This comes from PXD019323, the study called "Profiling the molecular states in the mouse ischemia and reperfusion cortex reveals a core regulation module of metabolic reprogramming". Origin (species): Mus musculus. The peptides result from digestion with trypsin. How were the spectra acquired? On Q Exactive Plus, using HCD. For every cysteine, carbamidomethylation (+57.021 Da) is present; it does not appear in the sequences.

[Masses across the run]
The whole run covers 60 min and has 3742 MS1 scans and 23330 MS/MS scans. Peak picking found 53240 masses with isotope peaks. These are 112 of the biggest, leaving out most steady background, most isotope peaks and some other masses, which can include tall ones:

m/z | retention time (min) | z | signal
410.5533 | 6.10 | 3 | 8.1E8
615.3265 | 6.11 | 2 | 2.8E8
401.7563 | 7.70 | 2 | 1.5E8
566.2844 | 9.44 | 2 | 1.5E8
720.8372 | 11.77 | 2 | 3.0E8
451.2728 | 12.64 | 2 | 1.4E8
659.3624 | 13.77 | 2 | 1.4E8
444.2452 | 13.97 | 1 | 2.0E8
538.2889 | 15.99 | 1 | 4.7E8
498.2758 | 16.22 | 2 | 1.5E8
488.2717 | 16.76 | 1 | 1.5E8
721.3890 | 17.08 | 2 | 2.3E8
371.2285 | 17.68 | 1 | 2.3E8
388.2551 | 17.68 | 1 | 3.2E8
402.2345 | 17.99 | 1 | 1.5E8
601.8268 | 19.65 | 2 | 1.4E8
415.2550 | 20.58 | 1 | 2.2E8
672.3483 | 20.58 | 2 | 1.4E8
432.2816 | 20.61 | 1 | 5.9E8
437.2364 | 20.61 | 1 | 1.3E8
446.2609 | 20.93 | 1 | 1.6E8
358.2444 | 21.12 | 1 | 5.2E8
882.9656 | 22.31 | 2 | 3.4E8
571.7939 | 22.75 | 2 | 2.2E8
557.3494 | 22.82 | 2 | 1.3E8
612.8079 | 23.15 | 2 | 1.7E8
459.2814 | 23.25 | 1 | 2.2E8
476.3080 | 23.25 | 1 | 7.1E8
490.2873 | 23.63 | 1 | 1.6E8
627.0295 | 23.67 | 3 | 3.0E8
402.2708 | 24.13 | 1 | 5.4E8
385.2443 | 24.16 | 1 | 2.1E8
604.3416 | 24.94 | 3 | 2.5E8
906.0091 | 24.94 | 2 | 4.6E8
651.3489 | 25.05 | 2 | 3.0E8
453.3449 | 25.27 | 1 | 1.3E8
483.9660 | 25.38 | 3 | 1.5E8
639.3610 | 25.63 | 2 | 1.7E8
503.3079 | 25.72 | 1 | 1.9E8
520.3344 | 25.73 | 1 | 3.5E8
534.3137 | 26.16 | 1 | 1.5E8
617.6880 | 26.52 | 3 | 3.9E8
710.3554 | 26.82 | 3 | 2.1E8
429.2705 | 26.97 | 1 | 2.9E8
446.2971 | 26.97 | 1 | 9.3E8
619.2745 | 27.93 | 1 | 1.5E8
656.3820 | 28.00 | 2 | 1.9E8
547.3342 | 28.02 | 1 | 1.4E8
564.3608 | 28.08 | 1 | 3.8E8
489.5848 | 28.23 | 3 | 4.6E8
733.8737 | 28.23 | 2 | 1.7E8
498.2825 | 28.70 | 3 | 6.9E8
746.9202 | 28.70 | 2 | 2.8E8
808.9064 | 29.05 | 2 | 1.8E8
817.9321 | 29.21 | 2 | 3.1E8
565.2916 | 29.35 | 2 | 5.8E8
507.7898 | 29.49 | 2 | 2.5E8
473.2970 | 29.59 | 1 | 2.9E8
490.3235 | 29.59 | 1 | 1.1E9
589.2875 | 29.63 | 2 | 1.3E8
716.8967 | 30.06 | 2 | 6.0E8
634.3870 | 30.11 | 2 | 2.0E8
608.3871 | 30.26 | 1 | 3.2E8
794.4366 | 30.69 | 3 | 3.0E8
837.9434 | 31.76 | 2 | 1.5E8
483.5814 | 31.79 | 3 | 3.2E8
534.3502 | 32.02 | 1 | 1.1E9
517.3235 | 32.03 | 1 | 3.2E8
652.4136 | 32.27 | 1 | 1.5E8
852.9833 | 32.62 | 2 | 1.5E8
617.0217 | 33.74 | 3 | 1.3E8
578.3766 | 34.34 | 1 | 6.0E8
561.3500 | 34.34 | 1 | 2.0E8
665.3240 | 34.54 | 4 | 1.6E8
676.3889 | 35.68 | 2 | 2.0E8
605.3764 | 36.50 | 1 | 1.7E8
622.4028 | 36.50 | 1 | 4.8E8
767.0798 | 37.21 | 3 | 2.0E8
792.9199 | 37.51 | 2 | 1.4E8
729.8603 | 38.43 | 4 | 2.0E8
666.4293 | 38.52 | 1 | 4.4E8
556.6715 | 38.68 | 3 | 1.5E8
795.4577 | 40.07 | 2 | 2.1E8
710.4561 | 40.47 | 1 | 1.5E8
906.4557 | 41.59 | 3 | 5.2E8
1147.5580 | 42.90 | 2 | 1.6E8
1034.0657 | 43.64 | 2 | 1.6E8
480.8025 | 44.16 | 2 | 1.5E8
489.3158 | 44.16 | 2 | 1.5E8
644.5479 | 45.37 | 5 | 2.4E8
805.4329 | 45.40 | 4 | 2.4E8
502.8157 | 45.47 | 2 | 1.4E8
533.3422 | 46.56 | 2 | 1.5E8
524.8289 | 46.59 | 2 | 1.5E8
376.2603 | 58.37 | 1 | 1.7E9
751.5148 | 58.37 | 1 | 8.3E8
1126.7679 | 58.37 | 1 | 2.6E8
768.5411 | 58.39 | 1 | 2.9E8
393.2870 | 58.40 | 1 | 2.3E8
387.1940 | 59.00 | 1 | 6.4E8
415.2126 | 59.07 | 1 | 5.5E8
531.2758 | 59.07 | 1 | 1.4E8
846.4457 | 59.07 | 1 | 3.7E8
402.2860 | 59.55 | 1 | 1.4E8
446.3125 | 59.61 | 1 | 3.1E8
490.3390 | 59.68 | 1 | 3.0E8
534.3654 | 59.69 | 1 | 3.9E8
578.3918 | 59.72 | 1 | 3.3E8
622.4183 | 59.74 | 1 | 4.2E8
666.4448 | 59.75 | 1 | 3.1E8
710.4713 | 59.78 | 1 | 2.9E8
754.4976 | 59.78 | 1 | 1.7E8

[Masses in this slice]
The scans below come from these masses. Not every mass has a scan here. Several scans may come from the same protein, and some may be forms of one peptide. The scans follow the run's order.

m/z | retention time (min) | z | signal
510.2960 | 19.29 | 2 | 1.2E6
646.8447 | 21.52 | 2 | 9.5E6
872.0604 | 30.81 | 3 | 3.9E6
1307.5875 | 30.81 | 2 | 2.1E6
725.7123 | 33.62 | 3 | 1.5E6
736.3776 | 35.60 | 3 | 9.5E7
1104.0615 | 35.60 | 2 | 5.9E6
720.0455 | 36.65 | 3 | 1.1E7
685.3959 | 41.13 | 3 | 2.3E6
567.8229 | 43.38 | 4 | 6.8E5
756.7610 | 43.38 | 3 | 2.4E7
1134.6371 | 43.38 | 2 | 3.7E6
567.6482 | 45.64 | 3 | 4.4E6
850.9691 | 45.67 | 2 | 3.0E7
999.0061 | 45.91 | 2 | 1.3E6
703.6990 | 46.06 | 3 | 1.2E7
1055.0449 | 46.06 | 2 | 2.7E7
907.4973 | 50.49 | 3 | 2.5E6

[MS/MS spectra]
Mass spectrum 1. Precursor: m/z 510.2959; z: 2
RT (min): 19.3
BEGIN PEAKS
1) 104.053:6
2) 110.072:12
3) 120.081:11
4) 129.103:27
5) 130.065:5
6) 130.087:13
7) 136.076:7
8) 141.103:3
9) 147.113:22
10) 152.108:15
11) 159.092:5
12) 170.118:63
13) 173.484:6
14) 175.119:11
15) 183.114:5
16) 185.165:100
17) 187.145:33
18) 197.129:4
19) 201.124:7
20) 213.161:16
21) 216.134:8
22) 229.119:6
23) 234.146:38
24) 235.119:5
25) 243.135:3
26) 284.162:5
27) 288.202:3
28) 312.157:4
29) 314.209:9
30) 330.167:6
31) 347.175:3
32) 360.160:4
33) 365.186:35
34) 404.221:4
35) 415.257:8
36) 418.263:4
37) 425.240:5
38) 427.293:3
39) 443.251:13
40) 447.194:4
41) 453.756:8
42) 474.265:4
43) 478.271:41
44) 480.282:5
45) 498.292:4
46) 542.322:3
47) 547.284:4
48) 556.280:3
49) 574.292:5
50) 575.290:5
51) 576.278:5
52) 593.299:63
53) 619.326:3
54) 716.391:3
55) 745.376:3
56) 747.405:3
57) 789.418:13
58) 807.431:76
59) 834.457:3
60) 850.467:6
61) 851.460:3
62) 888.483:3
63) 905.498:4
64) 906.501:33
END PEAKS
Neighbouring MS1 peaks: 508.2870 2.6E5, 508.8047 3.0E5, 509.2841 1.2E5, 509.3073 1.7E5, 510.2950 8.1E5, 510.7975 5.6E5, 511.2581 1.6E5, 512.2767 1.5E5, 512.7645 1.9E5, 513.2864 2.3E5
Identified fragments:
| m/z | ion |
|---|---|
| 147.113 | y1 +K |
| 234.146 | y2 +S |
| 365.186 | y3 +M |
| 478.271 | y4 +L |
| 593.299 | y5 +D |
| 807.431 | y6 +K[hydroxyisobutyryl] |
| 404.221 | y6^2 |
| 906.501 | y7 +V |
| 453.756 | y7^2 |
| 213.161 | b2 +IV |
| 427.293 | b3 +K[hydroxyisobutyryl] |
| 542.322 | b4 +D |
| 129.103 | y1-H2O |
| 130.087 | y1-NH3 |
| 216.134 | y2-H2O |
| 347.175 | y3-H2O |
| 575.290 | y5-H2O |
| 576.278 | y5-NH3 |
| 789.418 | y6-H2O |
| 888.483 | y7-H2O |
| 185.165 | a2 |
| 201.124 | DL-CO internal |
| 229.119 | DL internal |
| 314.209 | VK[hydroxyisobutyryl] internal |
| 330.167 | K[hydroxyisobutyryl]D internal |
| 360.160 | DLM internal |
| 443.251 | K[hydroxyisobutyryl]DL internal |
| 447.194 | DLMS internal |
| 574.292 | K[hydroxyisobutyryl]DLM internal |
| 104.053 | immonium M |
Proposed peptide: IVK[hydroxyisobutyryl]DLMSK (probable, 90%)

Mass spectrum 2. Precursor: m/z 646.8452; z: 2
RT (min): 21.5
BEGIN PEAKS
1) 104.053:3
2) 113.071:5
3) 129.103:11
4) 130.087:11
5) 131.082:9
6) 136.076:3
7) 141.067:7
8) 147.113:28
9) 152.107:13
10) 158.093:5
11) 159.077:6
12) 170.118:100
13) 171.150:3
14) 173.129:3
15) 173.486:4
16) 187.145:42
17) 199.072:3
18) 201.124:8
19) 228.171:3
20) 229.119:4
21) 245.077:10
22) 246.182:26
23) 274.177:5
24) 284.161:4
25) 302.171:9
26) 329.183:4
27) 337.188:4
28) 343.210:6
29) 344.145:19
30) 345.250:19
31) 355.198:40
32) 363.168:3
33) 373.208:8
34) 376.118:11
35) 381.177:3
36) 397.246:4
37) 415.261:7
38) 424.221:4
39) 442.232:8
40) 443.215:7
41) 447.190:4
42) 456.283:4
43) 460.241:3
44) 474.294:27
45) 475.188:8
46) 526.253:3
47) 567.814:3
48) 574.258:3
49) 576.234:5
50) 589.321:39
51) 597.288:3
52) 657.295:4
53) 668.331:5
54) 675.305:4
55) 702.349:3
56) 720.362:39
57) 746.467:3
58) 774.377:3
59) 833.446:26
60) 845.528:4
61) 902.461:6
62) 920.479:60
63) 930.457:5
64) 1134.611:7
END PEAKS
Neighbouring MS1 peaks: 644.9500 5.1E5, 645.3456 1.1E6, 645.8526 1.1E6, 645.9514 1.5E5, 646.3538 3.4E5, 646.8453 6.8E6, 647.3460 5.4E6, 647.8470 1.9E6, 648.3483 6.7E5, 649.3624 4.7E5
Identified fragments:
| m/z | ion |
|---|---|
| 147.113 | y1 +K |
| 246.182 | y2 +V |
| 345.250 | y3 +V |
| 474.294 | y4 +E |
| 589.321 | y5 +D |
| 720.362 | y6 +M |
| 833.446 | y7 +L |
| 920.479 | y8 +S |
| 1134.611 | y9 +K[hydroxyisobutyryl] |
| 567.814 | y9^2 |
| 159.077 | b2 +GT |
| 373.208 | b3 +K[hydroxyisobutyryl] |
| 460.241 | b4 +S |
| 129.103 | y1-H2O |
| 130.087 | y1-NH3 |
| 228.171 | y2-H2O |
| 456.283 | y4-H2O |
| 702.349 | y6-H2O |
| 902.461 | y8-H2O |
| 141.067 | b2-H2O |
| 355.198 | b3-H2O |
| 442.232 | b4-H2O |
| 443.215 | b4-NH3 |
| 131.082 | a2 |
| 173.129 | SL-CO internal |
| 201.124 | SL internal |
| 229.119 | EV internal |
| 245.077 | DE internal |
| 274.177 | K[hydroxyisobutyryl]S-CO internal |
| 284.161 | K[hydroxyisobutyryl]S-H2O internal |
| 302.171 | K[hydroxyisobutyryl]S internal |
| 344.145 | DEV internal |
| 376.118 | MDE internal |
| 447.190 | SLMD internal |
| 475.188 | MDEV internal |
| 104.053 | immonium M |
Proposed peptide: GTK[hydroxyisobutyryl]SLMDEVVK (probable, 90%)

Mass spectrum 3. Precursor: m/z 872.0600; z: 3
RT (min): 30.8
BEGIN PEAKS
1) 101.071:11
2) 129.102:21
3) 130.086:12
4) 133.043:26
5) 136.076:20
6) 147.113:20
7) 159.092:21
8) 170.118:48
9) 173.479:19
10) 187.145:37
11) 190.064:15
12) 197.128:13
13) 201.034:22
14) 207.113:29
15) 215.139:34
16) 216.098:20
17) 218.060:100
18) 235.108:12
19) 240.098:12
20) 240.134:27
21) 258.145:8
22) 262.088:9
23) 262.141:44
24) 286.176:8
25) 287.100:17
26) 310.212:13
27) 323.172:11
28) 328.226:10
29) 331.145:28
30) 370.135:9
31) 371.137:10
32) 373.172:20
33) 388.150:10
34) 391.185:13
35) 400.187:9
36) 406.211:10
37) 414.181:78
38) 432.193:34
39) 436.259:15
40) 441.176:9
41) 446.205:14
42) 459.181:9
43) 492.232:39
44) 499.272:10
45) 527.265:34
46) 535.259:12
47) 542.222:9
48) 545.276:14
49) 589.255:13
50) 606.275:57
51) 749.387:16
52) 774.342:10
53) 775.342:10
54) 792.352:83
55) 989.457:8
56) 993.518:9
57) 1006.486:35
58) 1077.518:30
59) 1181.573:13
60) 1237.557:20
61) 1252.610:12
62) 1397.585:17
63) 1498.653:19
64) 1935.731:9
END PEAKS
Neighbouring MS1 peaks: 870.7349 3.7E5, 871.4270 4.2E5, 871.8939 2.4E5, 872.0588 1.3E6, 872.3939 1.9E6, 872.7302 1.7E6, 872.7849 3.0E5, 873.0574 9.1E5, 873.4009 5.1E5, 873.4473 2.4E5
Identified fragments:
| m/z | ion |
|---|---|
| 147.113 | y1 +K |
| 262.141 | y2 +D |
| 391.185 | y3 +E |
| 492.232 | y4 +T |
| 606.275 | y5 +N |
| 792.352 | y6 +W |
| 1006.486 | y7 +K[hydroxyisobutyryl] |
| 1077.518 | y8 +A |
| 1237.557 | y9 +C |
| 1397.585 | y10 +C |
| 218.060 | b2 +GC |
| 331.145 | b3 +I |
| 432.193 | b4 +T |
| 545.276 | b5 +I |
| 129.102 | y1-H2O |
| 130.086 | y1-NH3 |
| 373.172 | y3-H2O |
| 589.255 | y5-NH3 |
| 774.342 | y6-H2O |
| 989.457 | y7-NH3 |
| 414.181 | b4-H2O |
| 527.265 | b5-H2O |
| 190.064 | a2 |
| 187.145 | IT-CO internal |
| 197.128 | IT-H2O internal |
| 215.139 | IT internal |
| 216.098 | NT internal |
| 262.088 | TC internal |
| 286.176 | AK[hydroxyisobutyryl] internal |
| 287.100 | GGGD internal |
| 310.212 | ITI-H2O internal |
| 328.226 | ITI internal |
| 446.205 | CAK[hydroxyisobutyryl] internal |
| 133.043 | immonium C(cam) |
| 159.092 | immonium W |
Proposed peptide: GCITIIGGGDTATCCAK[hydroxyisobutyryl]WNTEDK (probable, 90%)

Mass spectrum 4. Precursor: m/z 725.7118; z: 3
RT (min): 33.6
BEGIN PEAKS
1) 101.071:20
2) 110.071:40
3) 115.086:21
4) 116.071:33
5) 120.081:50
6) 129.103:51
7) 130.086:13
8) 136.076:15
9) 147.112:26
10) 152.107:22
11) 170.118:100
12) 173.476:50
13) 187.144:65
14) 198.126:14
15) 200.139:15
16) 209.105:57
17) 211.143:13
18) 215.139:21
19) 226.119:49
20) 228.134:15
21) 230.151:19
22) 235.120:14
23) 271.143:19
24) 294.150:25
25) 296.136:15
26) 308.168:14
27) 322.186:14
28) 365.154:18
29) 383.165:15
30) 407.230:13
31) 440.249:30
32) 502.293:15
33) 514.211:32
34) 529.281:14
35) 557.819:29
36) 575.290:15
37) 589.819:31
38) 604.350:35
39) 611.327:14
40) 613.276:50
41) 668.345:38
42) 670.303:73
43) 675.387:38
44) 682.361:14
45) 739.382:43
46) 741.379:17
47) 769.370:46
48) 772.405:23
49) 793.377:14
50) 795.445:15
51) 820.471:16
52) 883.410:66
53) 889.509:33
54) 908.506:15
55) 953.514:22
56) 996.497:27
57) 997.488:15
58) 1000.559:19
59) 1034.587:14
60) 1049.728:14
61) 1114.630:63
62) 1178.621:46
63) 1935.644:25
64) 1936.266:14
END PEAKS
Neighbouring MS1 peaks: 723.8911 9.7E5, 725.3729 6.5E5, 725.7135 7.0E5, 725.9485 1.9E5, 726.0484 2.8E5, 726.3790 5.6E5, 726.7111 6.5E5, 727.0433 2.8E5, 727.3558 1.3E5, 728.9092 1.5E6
Identified fragments:
| m/z | ion |
|---|---|
| 147.112 | y1 +K |
| 294.150 | y2 +M[Oxidation] |
| 407.230 | y3 +L |
| 611.327 | y5 +GF |
| 668.345 | y6 +G |
| 739.382 | y7 +A |
| 953.514 | y8 +K[hydroxyisobutyryl] |
| 1178.621 | y10 +PQ |
| 589.819 | y10^2 |
| 209.105 | b2 +AH |
| 296.136 | b3 +S |
| 383.165 | b4 +S |
| 514.211 | b5 +M |
| 613.276 | b6 +V |
| 670.303 | b7 +G |
| 769.370 | b8 +V |
| 883.410 | b9 +N |
| 996.497 | b10 +L |
| 129.103 | y1-H2O |
| 130.086 | y1-NH3 |
| 230.151 | y2-CH4SO |
| 604.350 | y6-CH4SO |
| 675.387 | y7-CH4SO |
| 1114.630 | y10-CH4SO |
| 557.819 | y10-CH4SO^2 |
| 365.154 | b4-H2O |
| 198.126 | PQ-CO internal |
| 200.139 | NL-CO internal |
| 211.143 | LP internal |
| 226.119 | PQ internal |
| 228.134 | NL internal |
| 271.143 | GVN internal |
| 440.249 | PQK[hydroxyisobutyryl] internal |
| 101.071 | immonium Q |
| 110.071 | immonium H |
| 120.081 | immonium F |
Proposed peptide: AHSSMVGVNLPQK[hydroxyisobutyryl]AGGFLM[Oxidation]K picked at isotope +1 (probable, 90%)

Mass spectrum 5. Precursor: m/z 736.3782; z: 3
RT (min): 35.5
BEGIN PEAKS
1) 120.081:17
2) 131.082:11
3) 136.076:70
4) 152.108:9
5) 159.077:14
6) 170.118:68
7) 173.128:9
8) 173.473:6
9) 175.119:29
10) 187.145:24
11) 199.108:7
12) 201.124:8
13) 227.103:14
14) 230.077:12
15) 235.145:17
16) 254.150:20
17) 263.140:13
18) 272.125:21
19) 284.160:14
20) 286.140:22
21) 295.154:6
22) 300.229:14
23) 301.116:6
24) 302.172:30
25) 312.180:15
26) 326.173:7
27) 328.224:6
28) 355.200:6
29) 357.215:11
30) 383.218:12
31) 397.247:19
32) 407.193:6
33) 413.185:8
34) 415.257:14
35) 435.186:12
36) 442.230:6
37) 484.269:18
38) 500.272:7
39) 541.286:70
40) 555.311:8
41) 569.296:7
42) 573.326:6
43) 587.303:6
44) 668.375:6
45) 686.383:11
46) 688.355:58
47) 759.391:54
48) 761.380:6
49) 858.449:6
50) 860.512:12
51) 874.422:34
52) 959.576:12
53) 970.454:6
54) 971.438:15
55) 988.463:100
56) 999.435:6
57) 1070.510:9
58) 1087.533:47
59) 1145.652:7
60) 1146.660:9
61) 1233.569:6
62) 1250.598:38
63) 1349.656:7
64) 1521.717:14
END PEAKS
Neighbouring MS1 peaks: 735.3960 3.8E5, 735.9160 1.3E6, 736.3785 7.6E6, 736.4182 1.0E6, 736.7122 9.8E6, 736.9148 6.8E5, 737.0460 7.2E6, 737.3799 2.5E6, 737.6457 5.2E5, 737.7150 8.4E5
Identified fragments:
| m/z | ion |
|---|---|
| 175.119 | y1 +R |
| 312.180 | y2 +H |
| 383.218 | y3 +A |
| 484.269 | y4 +T |
| 541.286 | y5 +G |
| 688.355 | y6 +F |
| 759.391 | y7 +A |
| 874.422 | y8 +D |
| 988.463 | y9 +N |
| 1087.533 | y10 +V |
| 1250.598 | y11 +Y |
| 1349.656 | y12 +V |
| 1521.717 | y14 +GD |
| 159.077 | b2 +AS |
| 573.326 | b5 +LSK[hydroxyisobutyryl] |
| 858.449 | b8 +LGD |
| 295.154 | y2-NH3 |
| 970.454 | y9-H2O |
| 971.438 | y9-NH3 |
| 1070.510 | y10-NH3 |
| 1233.569 | y11-NH3 |
| 254.150 | b3-H2O |
| 555.311 | b5-H2O |
| 131.082 | a2 |
| 173.128 | SL-CO internal |
| 201.124 | SL internal |
| 230.077 | ND internal |
| 235.145 | VY-CO internal |
| 263.140 | VY internal |
| 272.125 | GDV internal |
| 284.160 | SK[hydroxyisobutyryl]-H2O internal |
| 286.140 | LGD internal |
| 300.229 | K[hydroxyisobutyryl]L-CO internal |
| 301.116 | NDA internal |
| 302.172 | SK[hydroxyisobutyryl] internal |
| 328.224 | K[hydroxyisobutyryl]L internal |
| 397.247 | LSK[hydroxyisobutyryl]-H2O internal |
| 415.257 | LSK[hydroxyisobutyryl] internal |
| 435.186 | GDVY internal |
| 500.272 | K[hydroxyisobutyryl]LGD internal |
| 120.081 | immonium F |
| 136.076 | immonium Y |
Proposed peptide: ASLSK[hydroxyisobutyryl]LGDVYVNDAFGTAHR (probable, 90%)

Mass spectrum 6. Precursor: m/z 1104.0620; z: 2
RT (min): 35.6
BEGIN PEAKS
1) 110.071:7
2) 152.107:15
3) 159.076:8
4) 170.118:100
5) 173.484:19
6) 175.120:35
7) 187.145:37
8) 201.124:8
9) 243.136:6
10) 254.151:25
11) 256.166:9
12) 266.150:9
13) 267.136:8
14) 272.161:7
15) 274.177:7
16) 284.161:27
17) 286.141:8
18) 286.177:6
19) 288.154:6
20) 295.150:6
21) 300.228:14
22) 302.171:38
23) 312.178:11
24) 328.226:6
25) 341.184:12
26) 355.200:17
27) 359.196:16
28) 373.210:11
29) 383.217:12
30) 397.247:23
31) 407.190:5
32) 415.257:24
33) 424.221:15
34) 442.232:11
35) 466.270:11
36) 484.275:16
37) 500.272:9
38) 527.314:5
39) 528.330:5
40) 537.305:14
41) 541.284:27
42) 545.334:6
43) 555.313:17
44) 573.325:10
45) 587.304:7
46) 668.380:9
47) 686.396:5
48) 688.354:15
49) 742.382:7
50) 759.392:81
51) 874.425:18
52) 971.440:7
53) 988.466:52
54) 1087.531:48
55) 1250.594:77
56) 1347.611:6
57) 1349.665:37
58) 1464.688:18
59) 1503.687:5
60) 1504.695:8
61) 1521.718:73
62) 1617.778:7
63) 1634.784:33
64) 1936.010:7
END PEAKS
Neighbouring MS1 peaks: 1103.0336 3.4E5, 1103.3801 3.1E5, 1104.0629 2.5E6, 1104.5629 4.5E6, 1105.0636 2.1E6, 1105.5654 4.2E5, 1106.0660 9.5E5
Same neutral mass as scan 5, in a different charge state and at about the same time. The peaks in common include that scan's y6, y7, y8, y9, y10, y11, y12 and y14.
Identified fragments:
| m/z | ion |
|---|---|
| 175.120 | y1 +R |
| 312.178 | y2 +H |
| 383.217 | y3 +A |
| 541.284 | y5 +GT |
| 688.354 | y6 +F |
| 759.392 | y7 +A |
| 874.425 | y8 +D |
| 988.466 | y9 +N |
| 1087.531 | y10 +V |
| 1250.594 | y11 +Y |
| 1349.665 | y12 +V |
| 1464.688 | y13 +D |
| 1521.718 | y14 +G |
| 1634.784 | y15 +L |
| 159.076 | b2 +AS |
| 272.161 | b3 +L |
| 359.196 | b4 +S |
| 573.325 | b5 +K[hydroxyisobutyryl] |
| 295.150 | y2-NH3 |
| 971.440 | y9-NH3 |
| 1503.687 | y14-H2O |
| 1504.695 | y14-NH3 |
| 1617.778 | y15-NH3 |
| 254.151 | b3-H2O |
| 341.184 | b4-H2O |
| 555.313 | b5-H2O |
| 545.334 | a5 |
| 201.124 | SL internal |
| 274.177 | SK[hydroxyisobutyryl]-CO internal |
| 284.161 | SK[hydroxyisobutyryl]-H2O internal |
| 286.141 | LGD internal |
| 288.154 | SLS internal |
| 300.228 | K[hydroxyisobutyryl]L-CO internal |
| 302.171 | SK[hydroxyisobutyryl] internal |
| 328.226 | K[hydroxyisobutyryl]L internal |
| 397.247 | LSK[hydroxyisobutyryl]-H2O internal |
| 415.257 | LSK[hydroxyisobutyryl] internal |
| 500.272 | K[hydroxyisobutyryl]LGD internal |
| 110.071 | immonium H |
Proposed peptide: ASLSK[hydroxyisobutyryl]LGDVYVNDAFGTAHR (probable, 90%)

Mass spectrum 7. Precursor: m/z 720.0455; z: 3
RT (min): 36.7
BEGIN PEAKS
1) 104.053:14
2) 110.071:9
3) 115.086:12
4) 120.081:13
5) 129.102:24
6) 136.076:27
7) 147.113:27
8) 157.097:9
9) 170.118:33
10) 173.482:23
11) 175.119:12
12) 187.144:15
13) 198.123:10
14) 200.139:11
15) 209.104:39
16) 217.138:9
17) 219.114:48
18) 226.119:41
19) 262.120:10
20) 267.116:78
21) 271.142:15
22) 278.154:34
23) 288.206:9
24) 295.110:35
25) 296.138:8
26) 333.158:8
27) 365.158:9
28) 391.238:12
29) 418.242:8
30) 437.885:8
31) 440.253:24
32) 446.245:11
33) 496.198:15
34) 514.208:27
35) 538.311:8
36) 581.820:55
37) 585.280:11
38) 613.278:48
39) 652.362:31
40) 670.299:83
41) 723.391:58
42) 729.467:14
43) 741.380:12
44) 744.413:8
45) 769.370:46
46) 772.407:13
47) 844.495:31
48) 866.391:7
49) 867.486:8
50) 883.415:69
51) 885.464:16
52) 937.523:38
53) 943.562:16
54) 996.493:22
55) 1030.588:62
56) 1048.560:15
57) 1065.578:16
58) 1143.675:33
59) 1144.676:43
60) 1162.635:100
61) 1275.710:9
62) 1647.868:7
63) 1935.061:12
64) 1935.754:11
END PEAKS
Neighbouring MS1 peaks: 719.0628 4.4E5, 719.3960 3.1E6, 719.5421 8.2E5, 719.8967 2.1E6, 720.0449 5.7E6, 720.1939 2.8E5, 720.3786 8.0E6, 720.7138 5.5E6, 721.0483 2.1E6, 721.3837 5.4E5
Identified fragments:
| m/z | ion |
|---|---|
| 147.113 | y1 +K |
| 278.154 | y2 +M |
| 391.238 | y3 +L |
| 538.311 | y4 +F |
| 723.391 | y7 +AGG |
| 937.523 | y8 +K[hydroxyisobutyryl] |
| 1065.578 | y9 +Q |
| 1162.635 | y10 +P |
| 581.820 | y10^2 |
| 1275.710 | y11 +L |
| 209.104 | b2 +AH |
| 296.138 | b3 +S |
| 514.208 | b5 +SM |
| 613.278 | b6 +V |
| 670.299 | b7 +G |
| 769.370 | b8 +V |
| 883.415 | b9 +N |
| 996.493 | b10 +L |
| 129.102 | y1-H2O |
| 1048.560 | y9-NH3 |
| 365.158 | b4-H2O |
| 496.198 | b5-H2O |
| 866.391 | b9-NH3 |
| 585.280 | a6 |
| 157.097 | VG internal |
| 198.123 | PQ-CO internal |
| 226.119 | PQ internal |
| 262.120 | GGF internal |
| 271.142 | GVN internal |
| 333.158 | AGGF internal |
| 440.253 | PQK[hydroxyisobutyryl] internal |
| 104.053 | immonium M |
| 110.071 | immonium H |
| 120.081 | immonium F |
Proposed peptide: AHSSMVGVNLPQK[hydroxyisobutyryl]AGGFLMK (probable, 90%)

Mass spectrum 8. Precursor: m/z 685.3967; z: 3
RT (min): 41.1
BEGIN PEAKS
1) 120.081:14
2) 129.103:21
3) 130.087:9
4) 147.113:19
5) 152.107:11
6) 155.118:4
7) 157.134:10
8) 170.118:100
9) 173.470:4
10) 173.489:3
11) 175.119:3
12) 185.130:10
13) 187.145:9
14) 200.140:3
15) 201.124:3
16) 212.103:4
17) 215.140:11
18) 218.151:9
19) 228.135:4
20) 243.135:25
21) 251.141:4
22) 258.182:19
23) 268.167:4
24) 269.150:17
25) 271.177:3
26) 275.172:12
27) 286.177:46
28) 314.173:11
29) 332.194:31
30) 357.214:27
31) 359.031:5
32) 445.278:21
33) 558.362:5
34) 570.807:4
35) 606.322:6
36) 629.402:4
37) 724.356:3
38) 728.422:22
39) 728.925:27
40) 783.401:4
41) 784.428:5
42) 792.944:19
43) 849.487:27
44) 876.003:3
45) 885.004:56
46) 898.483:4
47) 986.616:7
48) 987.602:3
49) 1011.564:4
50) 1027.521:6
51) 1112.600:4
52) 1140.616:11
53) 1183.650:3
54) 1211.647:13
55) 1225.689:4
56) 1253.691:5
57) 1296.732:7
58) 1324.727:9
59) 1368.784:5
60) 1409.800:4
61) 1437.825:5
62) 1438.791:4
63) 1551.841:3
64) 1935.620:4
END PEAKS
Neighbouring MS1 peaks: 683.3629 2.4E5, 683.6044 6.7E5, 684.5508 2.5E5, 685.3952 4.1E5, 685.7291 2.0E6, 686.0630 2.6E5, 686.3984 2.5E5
Identified fragments:
| m/z | ion |
|---|---|
| 147.113 | y1 +K |
| 218.151 | y2 +A |
| 275.172 | y3 +G |
| 332.194 | y4 +G |
| 445.278 | y5 +L |
| 558.362 | y6 +I |
| 629.402 | y7 +A |
| 728.422 | y14^2 |
| 792.944 | y15^2 +E |
| 849.487 | y16^2 +L |
| 885.004 | y17^2 +A |
| 286.177 | b2 +AK[hydroxyisobutyryl] |
| 357.214 | b3 +A |
| 129.103 | y1-H2O |
| 130.087 | y1-NH3 |
| 200.140 | y2-H2O |
| 201.124 | y2-NH3 |
| 1437.825 | y14-H2O |
| 784.428 | y15-NH3^2 |
| 876.003 | y17-H2O^2 |
| 268.167 | b2-H2O |
| 269.150 | b2-NH3 |
| 258.182 | a2 |
| 157.134 | AL-CO internal |
| 185.130 | AL internal |
| 215.140 | LE-CO internal |
| 228.135 | LGG internal |
| 243.135 | LE internal |
| 314.173 | ALE internal |
| 120.081 | immonium F |
| 728.925 | y14^2 isotope |
Proposed peptide: AK[hydroxyisobutyryl]ALESPERPFLAILGGAK (probable, 90%)

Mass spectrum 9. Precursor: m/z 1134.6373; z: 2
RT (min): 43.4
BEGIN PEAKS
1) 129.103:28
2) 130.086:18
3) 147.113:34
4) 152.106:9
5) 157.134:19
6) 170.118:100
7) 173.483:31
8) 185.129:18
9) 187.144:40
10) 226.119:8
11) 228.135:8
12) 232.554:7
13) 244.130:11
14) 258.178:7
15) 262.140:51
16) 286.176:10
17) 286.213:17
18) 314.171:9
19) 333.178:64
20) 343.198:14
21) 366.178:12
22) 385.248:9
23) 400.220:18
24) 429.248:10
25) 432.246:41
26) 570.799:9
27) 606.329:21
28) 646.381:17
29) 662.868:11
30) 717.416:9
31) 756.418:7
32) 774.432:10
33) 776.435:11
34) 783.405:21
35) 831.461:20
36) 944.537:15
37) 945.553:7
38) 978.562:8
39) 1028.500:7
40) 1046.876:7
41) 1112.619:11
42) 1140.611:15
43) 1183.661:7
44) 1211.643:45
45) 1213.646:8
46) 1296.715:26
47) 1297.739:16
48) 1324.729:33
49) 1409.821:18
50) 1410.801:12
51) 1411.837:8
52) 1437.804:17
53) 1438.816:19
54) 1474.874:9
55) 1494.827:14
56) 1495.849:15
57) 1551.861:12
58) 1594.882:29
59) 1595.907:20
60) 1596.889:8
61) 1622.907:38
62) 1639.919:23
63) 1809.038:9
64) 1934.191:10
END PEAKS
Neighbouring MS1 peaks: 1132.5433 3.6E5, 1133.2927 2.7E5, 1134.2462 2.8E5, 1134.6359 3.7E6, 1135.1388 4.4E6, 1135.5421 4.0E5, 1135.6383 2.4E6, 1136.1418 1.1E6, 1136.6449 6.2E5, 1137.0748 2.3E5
Identified fragments:
| m/z | ion |
|---|---|
| 147.113 | y1 +K |
| 262.140 | y2 +D |
| 333.178 | y3 +A |
| 432.246 | y4 +V |
| 646.381 | y5 +K[hydroxyisobutyryl] |
| 717.416 | y6 +A |
| 774.432 | y7 +G |
| 831.461 | y8 +G |
| 944.537 | y9 +L |
| 185.129 | b2 +AL |
| 314.171 | b3 +E |
| 783.405 | b7 |
| 1140.611 | b10 +PFL |
| 570.799 | b10^2 |
| 1211.643 | b11 +A |
| 606.329 | b11^2 |
| 1324.729 | b12 +I |
| 662.868 | b12^2 |
| 1437.804 | b13 +L |
| 1494.827 | b14 +G |
| 1551.861 | b15 +G |
| 776.435 | b15^2 |
| 1622.907 | b16 +A |
| 129.103 | y1-H2O |
| 130.086 | y1-NH3 |
| 244.130 | y2-H2O |
| 756.418 | y7-H2O |
| 157.134 | a2 |
| 286.176 | a3 |
| 1112.619 | a10 |
| 1409.821 | a13 |
| 228.135 | LGG internal |
| 343.198 | GAK[hydroxyisobutyryl] internal |
| 385.248 | AK[hydroxyisobutyryl]V internal |
| 400.220 | GGAK[hydroxyisobutyryl] internal |
| 429.248 | PFLA internal |
| 1438.816 | b13 isotope |
Proposed peptide: ALESPERPFLAILGGAK[hydroxyisobutyryl]VADK (probable, 90%)

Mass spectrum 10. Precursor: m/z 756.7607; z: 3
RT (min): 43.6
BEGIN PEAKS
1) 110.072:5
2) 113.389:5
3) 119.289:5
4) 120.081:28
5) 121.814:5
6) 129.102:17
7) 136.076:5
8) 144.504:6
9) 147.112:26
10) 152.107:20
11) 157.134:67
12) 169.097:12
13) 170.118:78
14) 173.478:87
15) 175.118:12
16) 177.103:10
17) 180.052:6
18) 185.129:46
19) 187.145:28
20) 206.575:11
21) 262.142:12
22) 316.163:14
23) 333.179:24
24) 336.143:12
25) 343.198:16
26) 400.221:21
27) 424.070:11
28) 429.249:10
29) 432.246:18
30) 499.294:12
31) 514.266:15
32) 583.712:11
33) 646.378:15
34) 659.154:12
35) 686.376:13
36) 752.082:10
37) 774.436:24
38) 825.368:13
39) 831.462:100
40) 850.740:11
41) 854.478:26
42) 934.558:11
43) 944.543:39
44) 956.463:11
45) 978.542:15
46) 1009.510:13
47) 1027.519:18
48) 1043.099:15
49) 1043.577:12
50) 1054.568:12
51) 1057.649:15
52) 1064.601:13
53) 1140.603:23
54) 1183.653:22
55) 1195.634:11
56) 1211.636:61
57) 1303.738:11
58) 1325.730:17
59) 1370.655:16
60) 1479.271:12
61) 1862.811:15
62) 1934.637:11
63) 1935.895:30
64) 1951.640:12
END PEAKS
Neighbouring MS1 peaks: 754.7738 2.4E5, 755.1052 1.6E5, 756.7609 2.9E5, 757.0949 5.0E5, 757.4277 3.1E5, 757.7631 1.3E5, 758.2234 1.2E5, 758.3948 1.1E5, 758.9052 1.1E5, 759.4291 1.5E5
The same neutral mass as scan 9, at another charge and at about the same time. The peaks in common include that scan's y1, y2, y3, y4, y5, y7, y8 and y9.
Identified fragments:
| m/z | ion |
|---|---|
| 147.112 | y1 +K |
| 262.142 | y2 +D |
| 333.179 | y3 +A |
| 432.246 | y4 +V |
| 646.378 | y5 +K[hydroxyisobutyryl] |
| 774.436 | y7 +GA |
| 831.462 | y8 +G |
| 944.543 | y9 +L |
| 185.129 | b2 +AL |
| 1027.519 | b9 |
| 514.266 | b9^2 |
| 1140.603 | b10 +L |
| 1211.636 | b11 +A |
| 129.102 | y1-H2O |
| 1009.510 | b9-H2O |
| 157.134 | a2 |
| 1183.653 | a11 |
| 343.198 | GAK[hydroxyisobutyryl] internal |
| 400.221 | GGAK[hydroxyisobutyryl] internal |
| 429.249 | PFLA internal |
| 120.081 | immonium F |
Proposed peptide: ALESPERPFLAILGGAK[hydroxyisobutyryl]VADK (probable, 90%)

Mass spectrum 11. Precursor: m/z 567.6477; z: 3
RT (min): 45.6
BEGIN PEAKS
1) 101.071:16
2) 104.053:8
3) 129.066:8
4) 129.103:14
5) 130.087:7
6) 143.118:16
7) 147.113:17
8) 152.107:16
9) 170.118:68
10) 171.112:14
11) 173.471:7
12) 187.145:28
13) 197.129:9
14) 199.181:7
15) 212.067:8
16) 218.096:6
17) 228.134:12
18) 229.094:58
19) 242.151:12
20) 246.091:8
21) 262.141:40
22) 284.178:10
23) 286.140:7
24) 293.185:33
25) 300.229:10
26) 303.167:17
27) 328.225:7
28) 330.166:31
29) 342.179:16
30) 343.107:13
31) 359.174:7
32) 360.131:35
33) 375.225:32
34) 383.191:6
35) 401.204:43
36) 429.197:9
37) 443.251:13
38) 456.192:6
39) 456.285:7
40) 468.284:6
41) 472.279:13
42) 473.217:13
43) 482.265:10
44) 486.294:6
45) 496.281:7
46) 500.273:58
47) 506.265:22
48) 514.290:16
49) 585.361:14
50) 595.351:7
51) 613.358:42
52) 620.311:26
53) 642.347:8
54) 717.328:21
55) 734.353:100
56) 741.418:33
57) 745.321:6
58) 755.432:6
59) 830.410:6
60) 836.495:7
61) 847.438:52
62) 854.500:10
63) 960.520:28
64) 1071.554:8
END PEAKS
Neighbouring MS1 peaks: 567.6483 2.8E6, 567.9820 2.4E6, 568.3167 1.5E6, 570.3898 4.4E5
Identified fragments:
| m/z | ion |
|---|---|
| 147.113 | y1 +K |
| 262.141 | y2 +D |
| 375.225 | y3 +L |
| 506.265 | y4 +M |
| 620.311 | y5 +N |
| 734.353 | y6 +N |
| 847.438 | y7 +I |
| 960.520 | y8 +L |
| 171.112 | b2 +VA |
| 286.140 | b3 +D |
| 500.273 | b4 +K[hydroxyisobutyryl] |
| 613.358 | b5 +I |
| 741.418 | b6 +Q |
| 854.500 | b7 +L |
| 129.103 | y1-H2O |
| 130.087 | y1-NH3 |
| 717.328 | y6-NH3 |
| 830.410 | y7-NH3 |
| 1071.554 | y9-NH3 |
| 482.265 | b4-H2O |
| 595.351 | b5-H2O |
| 836.495 | b7-H2O |
| 143.118 | a2 |
| 472.279 | a4 |
| 585.361 | a5 |
| 218.096 | NM-CO internal |
| 228.134 | IN internal |
| 229.094 | NN internal |
| 242.151 | IQ internal |
| 246.091 | NM internal |
| 300.229 | K[hydroxyisobutyryl]I-CO internal |
| 328.225 | K[hydroxyisobutyryl]I internal |
| 330.166 | DK[hydroxyisobutyryl] internal |
| 342.179 | INN internal |
| 359.174 | NML internal |
| 401.204 | ADK[hydroxyisobutyryl] internal |
| 443.251 | DK[hydroxyisobutyryl]I internal |
| 456.285 | K[hydroxyisobutyryl]IQ internal |
| 473.217 | INNM internal |
| 514.290 | ADK[hydroxyisobutyryl]I internal |
| 101.071 | immonium Q |
| 104.053 | immonium M |
Proposed peptide: VADK[hydroxyisobutyryl]IQLINNMLDK (probable, 90%)

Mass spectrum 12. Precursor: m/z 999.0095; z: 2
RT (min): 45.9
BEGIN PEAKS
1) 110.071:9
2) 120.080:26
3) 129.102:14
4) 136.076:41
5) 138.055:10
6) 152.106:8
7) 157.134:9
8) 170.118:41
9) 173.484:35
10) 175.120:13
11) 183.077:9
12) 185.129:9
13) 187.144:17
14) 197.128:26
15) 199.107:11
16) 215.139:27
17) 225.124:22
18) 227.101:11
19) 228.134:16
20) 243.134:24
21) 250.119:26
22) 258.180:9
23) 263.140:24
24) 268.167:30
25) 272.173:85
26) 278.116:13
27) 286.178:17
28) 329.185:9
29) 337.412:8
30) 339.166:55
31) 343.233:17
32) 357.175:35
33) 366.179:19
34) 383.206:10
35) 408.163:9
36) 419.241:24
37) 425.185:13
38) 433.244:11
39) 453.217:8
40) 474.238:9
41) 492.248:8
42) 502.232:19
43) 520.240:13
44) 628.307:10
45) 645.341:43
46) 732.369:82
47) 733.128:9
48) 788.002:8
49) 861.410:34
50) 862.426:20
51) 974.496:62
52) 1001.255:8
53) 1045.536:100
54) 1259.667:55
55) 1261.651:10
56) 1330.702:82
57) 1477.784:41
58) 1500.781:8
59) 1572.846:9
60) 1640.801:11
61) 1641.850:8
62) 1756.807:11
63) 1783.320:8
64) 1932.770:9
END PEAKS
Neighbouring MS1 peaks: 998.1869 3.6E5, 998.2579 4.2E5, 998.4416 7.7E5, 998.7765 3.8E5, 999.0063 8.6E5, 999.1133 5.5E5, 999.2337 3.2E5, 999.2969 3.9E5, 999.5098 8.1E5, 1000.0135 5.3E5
Identified fragments:
| m/z | ion |
|---|---|
| 263.140 | y2 +PF |
| 419.241 | y3 +R |
| 645.341 | y5 +PE |
| 732.369 | y6 +S |
| 861.410 | y7 +E |
| 974.496 | y8 +L |
| 1045.536 | y9 +A |
| 1259.667 | y10 +K[hydroxyisobutyryl] |
| 1330.702 | y11 +A |
| 1477.784 | y12 +F |
| 243.134 | b2 +EL |
| 357.175 | b3 +N |
| 520.240 | b4 +Y |
| 628.307 | y5-NH3 |
| 225.124 | b2-H2O |
| 339.166 | b3-H2O |
| 502.232 | b4-H2O |
| 215.139 | a2 |
| 329.185 | a3 |
| 492.248 | a4 |
| 157.134 | AL-CO internal |
| 185.129 | AL internal |
| 199.107 | PE-CO internal |
| 227.101 | PE internal |
| 228.134 | LN internal |
| 250.119 | NY-CO internal |
| 258.180 | AK[hydroxyisobutyryl]-CO internal |
| 278.116 | NY internal |
| 286.178 | AK[hydroxyisobutyryl] internal |
| 383.206 | PER internal |
| 425.185 | NYF internal |
| 433.244 | FAK[hydroxyisobutyryl] internal |
| 120.080 | immonium F |
| 136.076 | immonium Y |
Proposed peptide: ELNYFAK[hydroxyisobutyryl]ALESPERPF (probable, 90%)

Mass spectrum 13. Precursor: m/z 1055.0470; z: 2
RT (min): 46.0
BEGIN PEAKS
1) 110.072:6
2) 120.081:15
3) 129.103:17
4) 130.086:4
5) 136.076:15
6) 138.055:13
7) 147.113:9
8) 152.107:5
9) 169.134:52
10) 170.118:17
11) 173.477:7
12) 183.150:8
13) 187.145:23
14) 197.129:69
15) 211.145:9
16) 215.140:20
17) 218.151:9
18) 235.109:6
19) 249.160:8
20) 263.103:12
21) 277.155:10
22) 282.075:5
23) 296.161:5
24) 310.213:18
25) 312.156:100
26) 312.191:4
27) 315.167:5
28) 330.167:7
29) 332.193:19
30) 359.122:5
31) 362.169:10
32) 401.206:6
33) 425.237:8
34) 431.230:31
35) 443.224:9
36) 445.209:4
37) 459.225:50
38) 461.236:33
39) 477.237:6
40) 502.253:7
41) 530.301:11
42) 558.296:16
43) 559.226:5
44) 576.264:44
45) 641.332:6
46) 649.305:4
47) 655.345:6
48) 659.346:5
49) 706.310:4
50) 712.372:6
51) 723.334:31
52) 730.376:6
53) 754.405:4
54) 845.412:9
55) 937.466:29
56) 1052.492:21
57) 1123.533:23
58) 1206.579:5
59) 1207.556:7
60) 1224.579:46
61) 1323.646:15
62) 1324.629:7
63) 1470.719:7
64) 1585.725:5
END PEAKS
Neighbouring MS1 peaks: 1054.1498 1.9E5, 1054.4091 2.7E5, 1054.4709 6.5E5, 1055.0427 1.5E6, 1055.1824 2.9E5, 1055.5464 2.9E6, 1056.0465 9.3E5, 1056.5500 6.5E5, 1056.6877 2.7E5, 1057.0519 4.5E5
Identified fragments:
| m/z | ion |
|---|---|
| 147.113 | y1 +K |
| 218.151 | y2 +A |
| 332.193 | y3 +N |
| 461.236 | y4 +E |
| 576.264 | y5 +D |
| 723.334 | y6 +F |
| 937.466 | y7 +K[hydroxyisobutyryl] |
| 1052.492 | y8 +D |
| 1123.533 | y9 +A |
| 1224.579 | y10 +T |
| 1323.646 | y11 +V |
| 1470.719 | y12 +F |
| 215.140 | b2 +IT |
| 129.103 | y1-H2O |
| 130.086 | y1-NH3 |
| 315.167 | y3-NH3 |
| 443.224 | y4-H2O |
| 706.310 | y6-NH3 |
| 1207.556 | y10-NH3 |
| 197.129 | b2-H2O |
| 310.213 | b3-H2O |
| 187.145 | a2 |
| 183.150 | LP-CO internal |
| 211.145 | LP internal |
| 235.109 | DF-CO internal |
| 263.103 | DF internal |
| 312.156 | PVD internal |
| 312.191 | TLP internal |
| 330.167 | DK[hydroxyisobutyryl] internal |
| 359.122 | DEN internal |
| 362.169 | VDF internal |
| 401.206 | ADK[hydroxyisobutyryl] internal |
| 459.225 | PVDF internal |
| 477.237 | DK[hydroxyisobutyryl]F internal |
| 502.253 | TADK[hydroxyisobutyryl] internal |
| 558.296 | PVDFV internal |
| 659.346 | PVDFVT internal |
| 120.081 | immonium F |
Proposed peptide: ITLPVDFVTADK[hydroxyisobutyryl]FDENAK (probable, 90%)

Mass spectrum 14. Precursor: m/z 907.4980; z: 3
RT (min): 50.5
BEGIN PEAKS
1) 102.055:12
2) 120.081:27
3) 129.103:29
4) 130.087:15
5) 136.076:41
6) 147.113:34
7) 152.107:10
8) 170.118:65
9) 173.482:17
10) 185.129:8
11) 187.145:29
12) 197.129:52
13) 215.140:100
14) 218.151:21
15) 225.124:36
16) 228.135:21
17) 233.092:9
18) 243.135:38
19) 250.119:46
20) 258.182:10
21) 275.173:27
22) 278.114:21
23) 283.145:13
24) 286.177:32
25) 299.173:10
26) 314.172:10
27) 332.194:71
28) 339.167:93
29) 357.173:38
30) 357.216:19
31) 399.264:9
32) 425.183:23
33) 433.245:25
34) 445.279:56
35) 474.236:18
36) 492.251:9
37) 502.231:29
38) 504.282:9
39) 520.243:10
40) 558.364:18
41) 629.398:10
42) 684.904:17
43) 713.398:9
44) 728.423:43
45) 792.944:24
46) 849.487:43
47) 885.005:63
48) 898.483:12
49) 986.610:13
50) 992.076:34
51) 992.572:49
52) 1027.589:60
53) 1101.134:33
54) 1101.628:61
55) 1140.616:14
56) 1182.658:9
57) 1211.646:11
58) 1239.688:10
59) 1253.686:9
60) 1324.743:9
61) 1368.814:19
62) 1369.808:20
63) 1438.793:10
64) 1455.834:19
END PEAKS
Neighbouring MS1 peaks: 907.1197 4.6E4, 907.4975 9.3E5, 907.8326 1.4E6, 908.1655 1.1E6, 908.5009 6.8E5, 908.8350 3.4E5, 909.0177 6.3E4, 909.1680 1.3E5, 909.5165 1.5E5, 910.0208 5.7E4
Relative to scan 8, this peptide measures about 666.30 Da heavier. The peaks in common include scan 8's y4, y5, y6, y7, y14^2, y15^2, y16^2 and y17^2.
Identified fragments:
| m/z | ion |
|---|---|
| 147.113 | y1 +K |
| 218.151 | y2 +A |
| 275.173 | y3 +G |
| 332.194 | y4 +G |
| 445.279 | y5 +L |
| 558.364 | y6 +I |
| 629.398 | y7 +A |
| 986.610 | y10 +PFL |
| 1368.814 | y13 +PER |
| 684.904 | y13^2 |
| 1455.834 | y14 +S |
| 728.423 | y14^2 |
| 792.944 | y15^2 +E |
| 849.487 | y16^2 +L |
| 885.005 | y17^2 +A |
| 992.076 | y18^2 +K[hydroxyisobutyryl] |
| 1027.589 | y19^2 +A |
| 1101.134 | y20^2 +F |
| 1182.658 | y21^2 +Y |
| 1239.688 | y22^2 +N |
| 243.135 | b2 +EL |
| 520.243 | b4 +NY |
| 129.103 | y1-H2O |
| 130.087 | y1-NH3 |
| 225.124 | b2-H2O |
| 339.167 | b3-H2O |
| 502.231 | b4-H2O |
| 102.055 | a1 |
| 215.140 | a2 |
| 492.251 | a4 |
| 185.129 | AL internal |
| 228.135 | LN internal |
| 250.119 | NY-CO internal |
| 258.182 | AK[hydroxyisobutyryl]-CO internal |
| 278.114 | NY internal |
| 286.177 | AK[hydroxyisobutyryl] internal |
| 299.173 | LGGA internal |
| 314.172 | ALE internal |
| 357.216 | AK[hydroxyisobutyryl]A internal |
| 399.264 | K[hydroxyisobutyryl]AL internal |
| 425.183 | NYF internal |
| 433.245 | FAK[hydroxyisobutyryl] internal |
| 504.282 | FAK[hydroxyisobutyryl]A internal |
| 120.081 | immonium F |
| 136.076 | immonium Y |
| 992.572 | y18^2 isotope |
| 1101.628 | y20^2 isotope |
| 1369.808 | y13 isotope |
Proposed peptide: ELNYFAK[hydroxyisobutyryl]ALESPERPFLAILGGAK (probable, 90%)

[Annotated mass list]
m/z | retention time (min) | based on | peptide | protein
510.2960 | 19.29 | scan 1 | IVK[hydroxyisobutyryl]DLMSK | Pgk1
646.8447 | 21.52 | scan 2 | GTK[hydroxyisobutyryl]SLMDEVVK | Pgk1
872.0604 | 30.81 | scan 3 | GCITIIGGGDTATCCAK[hydroxyisobutyryl]WNTEDK | Pgk1
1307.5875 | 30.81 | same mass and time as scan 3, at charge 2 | GCITIIGGGDTATCCAK[hydroxyisobutyryl]WNTEDK | Pgk1
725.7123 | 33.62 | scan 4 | AHSSMVGVNLPQK[hydroxyisobutyryl]AGGFLM[Oxidation]K picked at isotope +1 | Pgk1
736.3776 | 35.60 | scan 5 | ASLSK[hydroxyisobutyryl]LGDVYVNDAFGTAHR | Pgk1 (or a close relative)
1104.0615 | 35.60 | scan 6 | ASLSK[hydroxyisobutyryl]LGDVYVNDAFGTAHR | Pgk1 (or a close relative)
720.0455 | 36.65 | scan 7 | AHSSMVGVNLPQK[hydroxyisobutyryl]AGGFLMK | Pgk1
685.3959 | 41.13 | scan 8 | AK[hydroxyisobutyryl]ALESPERPFLAILGGAK | Pgk1
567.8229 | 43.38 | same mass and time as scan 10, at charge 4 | ALESPERPFLAILGGAK[hydroxyisobutyryl]VADK | Pgk1
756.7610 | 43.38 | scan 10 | ALESPERPFLAILGGAK[hydroxyisobutyryl]VADK | Pgk1
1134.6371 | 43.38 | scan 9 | ALESPERPFLAILGGAK[hydroxyisobutyryl]VADK | Pgk1
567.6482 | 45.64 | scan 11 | VADK[hydroxyisobutyryl]IQLINNMLDK | Pgk1
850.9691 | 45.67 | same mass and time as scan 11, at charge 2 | VADK[hydroxyisobutyryl]IQLINNMLDK | Pgk1
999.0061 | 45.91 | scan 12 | ELNYFAK[hydroxyisobutyryl]ALESPERPF | Pgk1
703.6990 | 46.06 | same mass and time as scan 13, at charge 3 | ITLPVDFVTADK[hydroxyisobutyryl]FDENAK | Pgk1
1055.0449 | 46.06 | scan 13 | ITLPVDFVTADK[hydroxyisobutyryl]FDENAK | Pgk1
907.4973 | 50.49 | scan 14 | ELNYFAK[hydroxyisobutyryl]ALESPERPFLAILGGAK | Pgk1

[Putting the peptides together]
- Scans 1, 2, 3, 4, 5, 6, 7, 8, 9, 10, 11, 12, 13 and 14: 11 peptides of Phosphoglycerate kinase 1 (Pgk1, P09411). These scans cover residues 152-191, 193-230, 265-272, 280-297, 351-361 and 366-388 of its 417 residues. 1 of the peptides could also come from a close relative.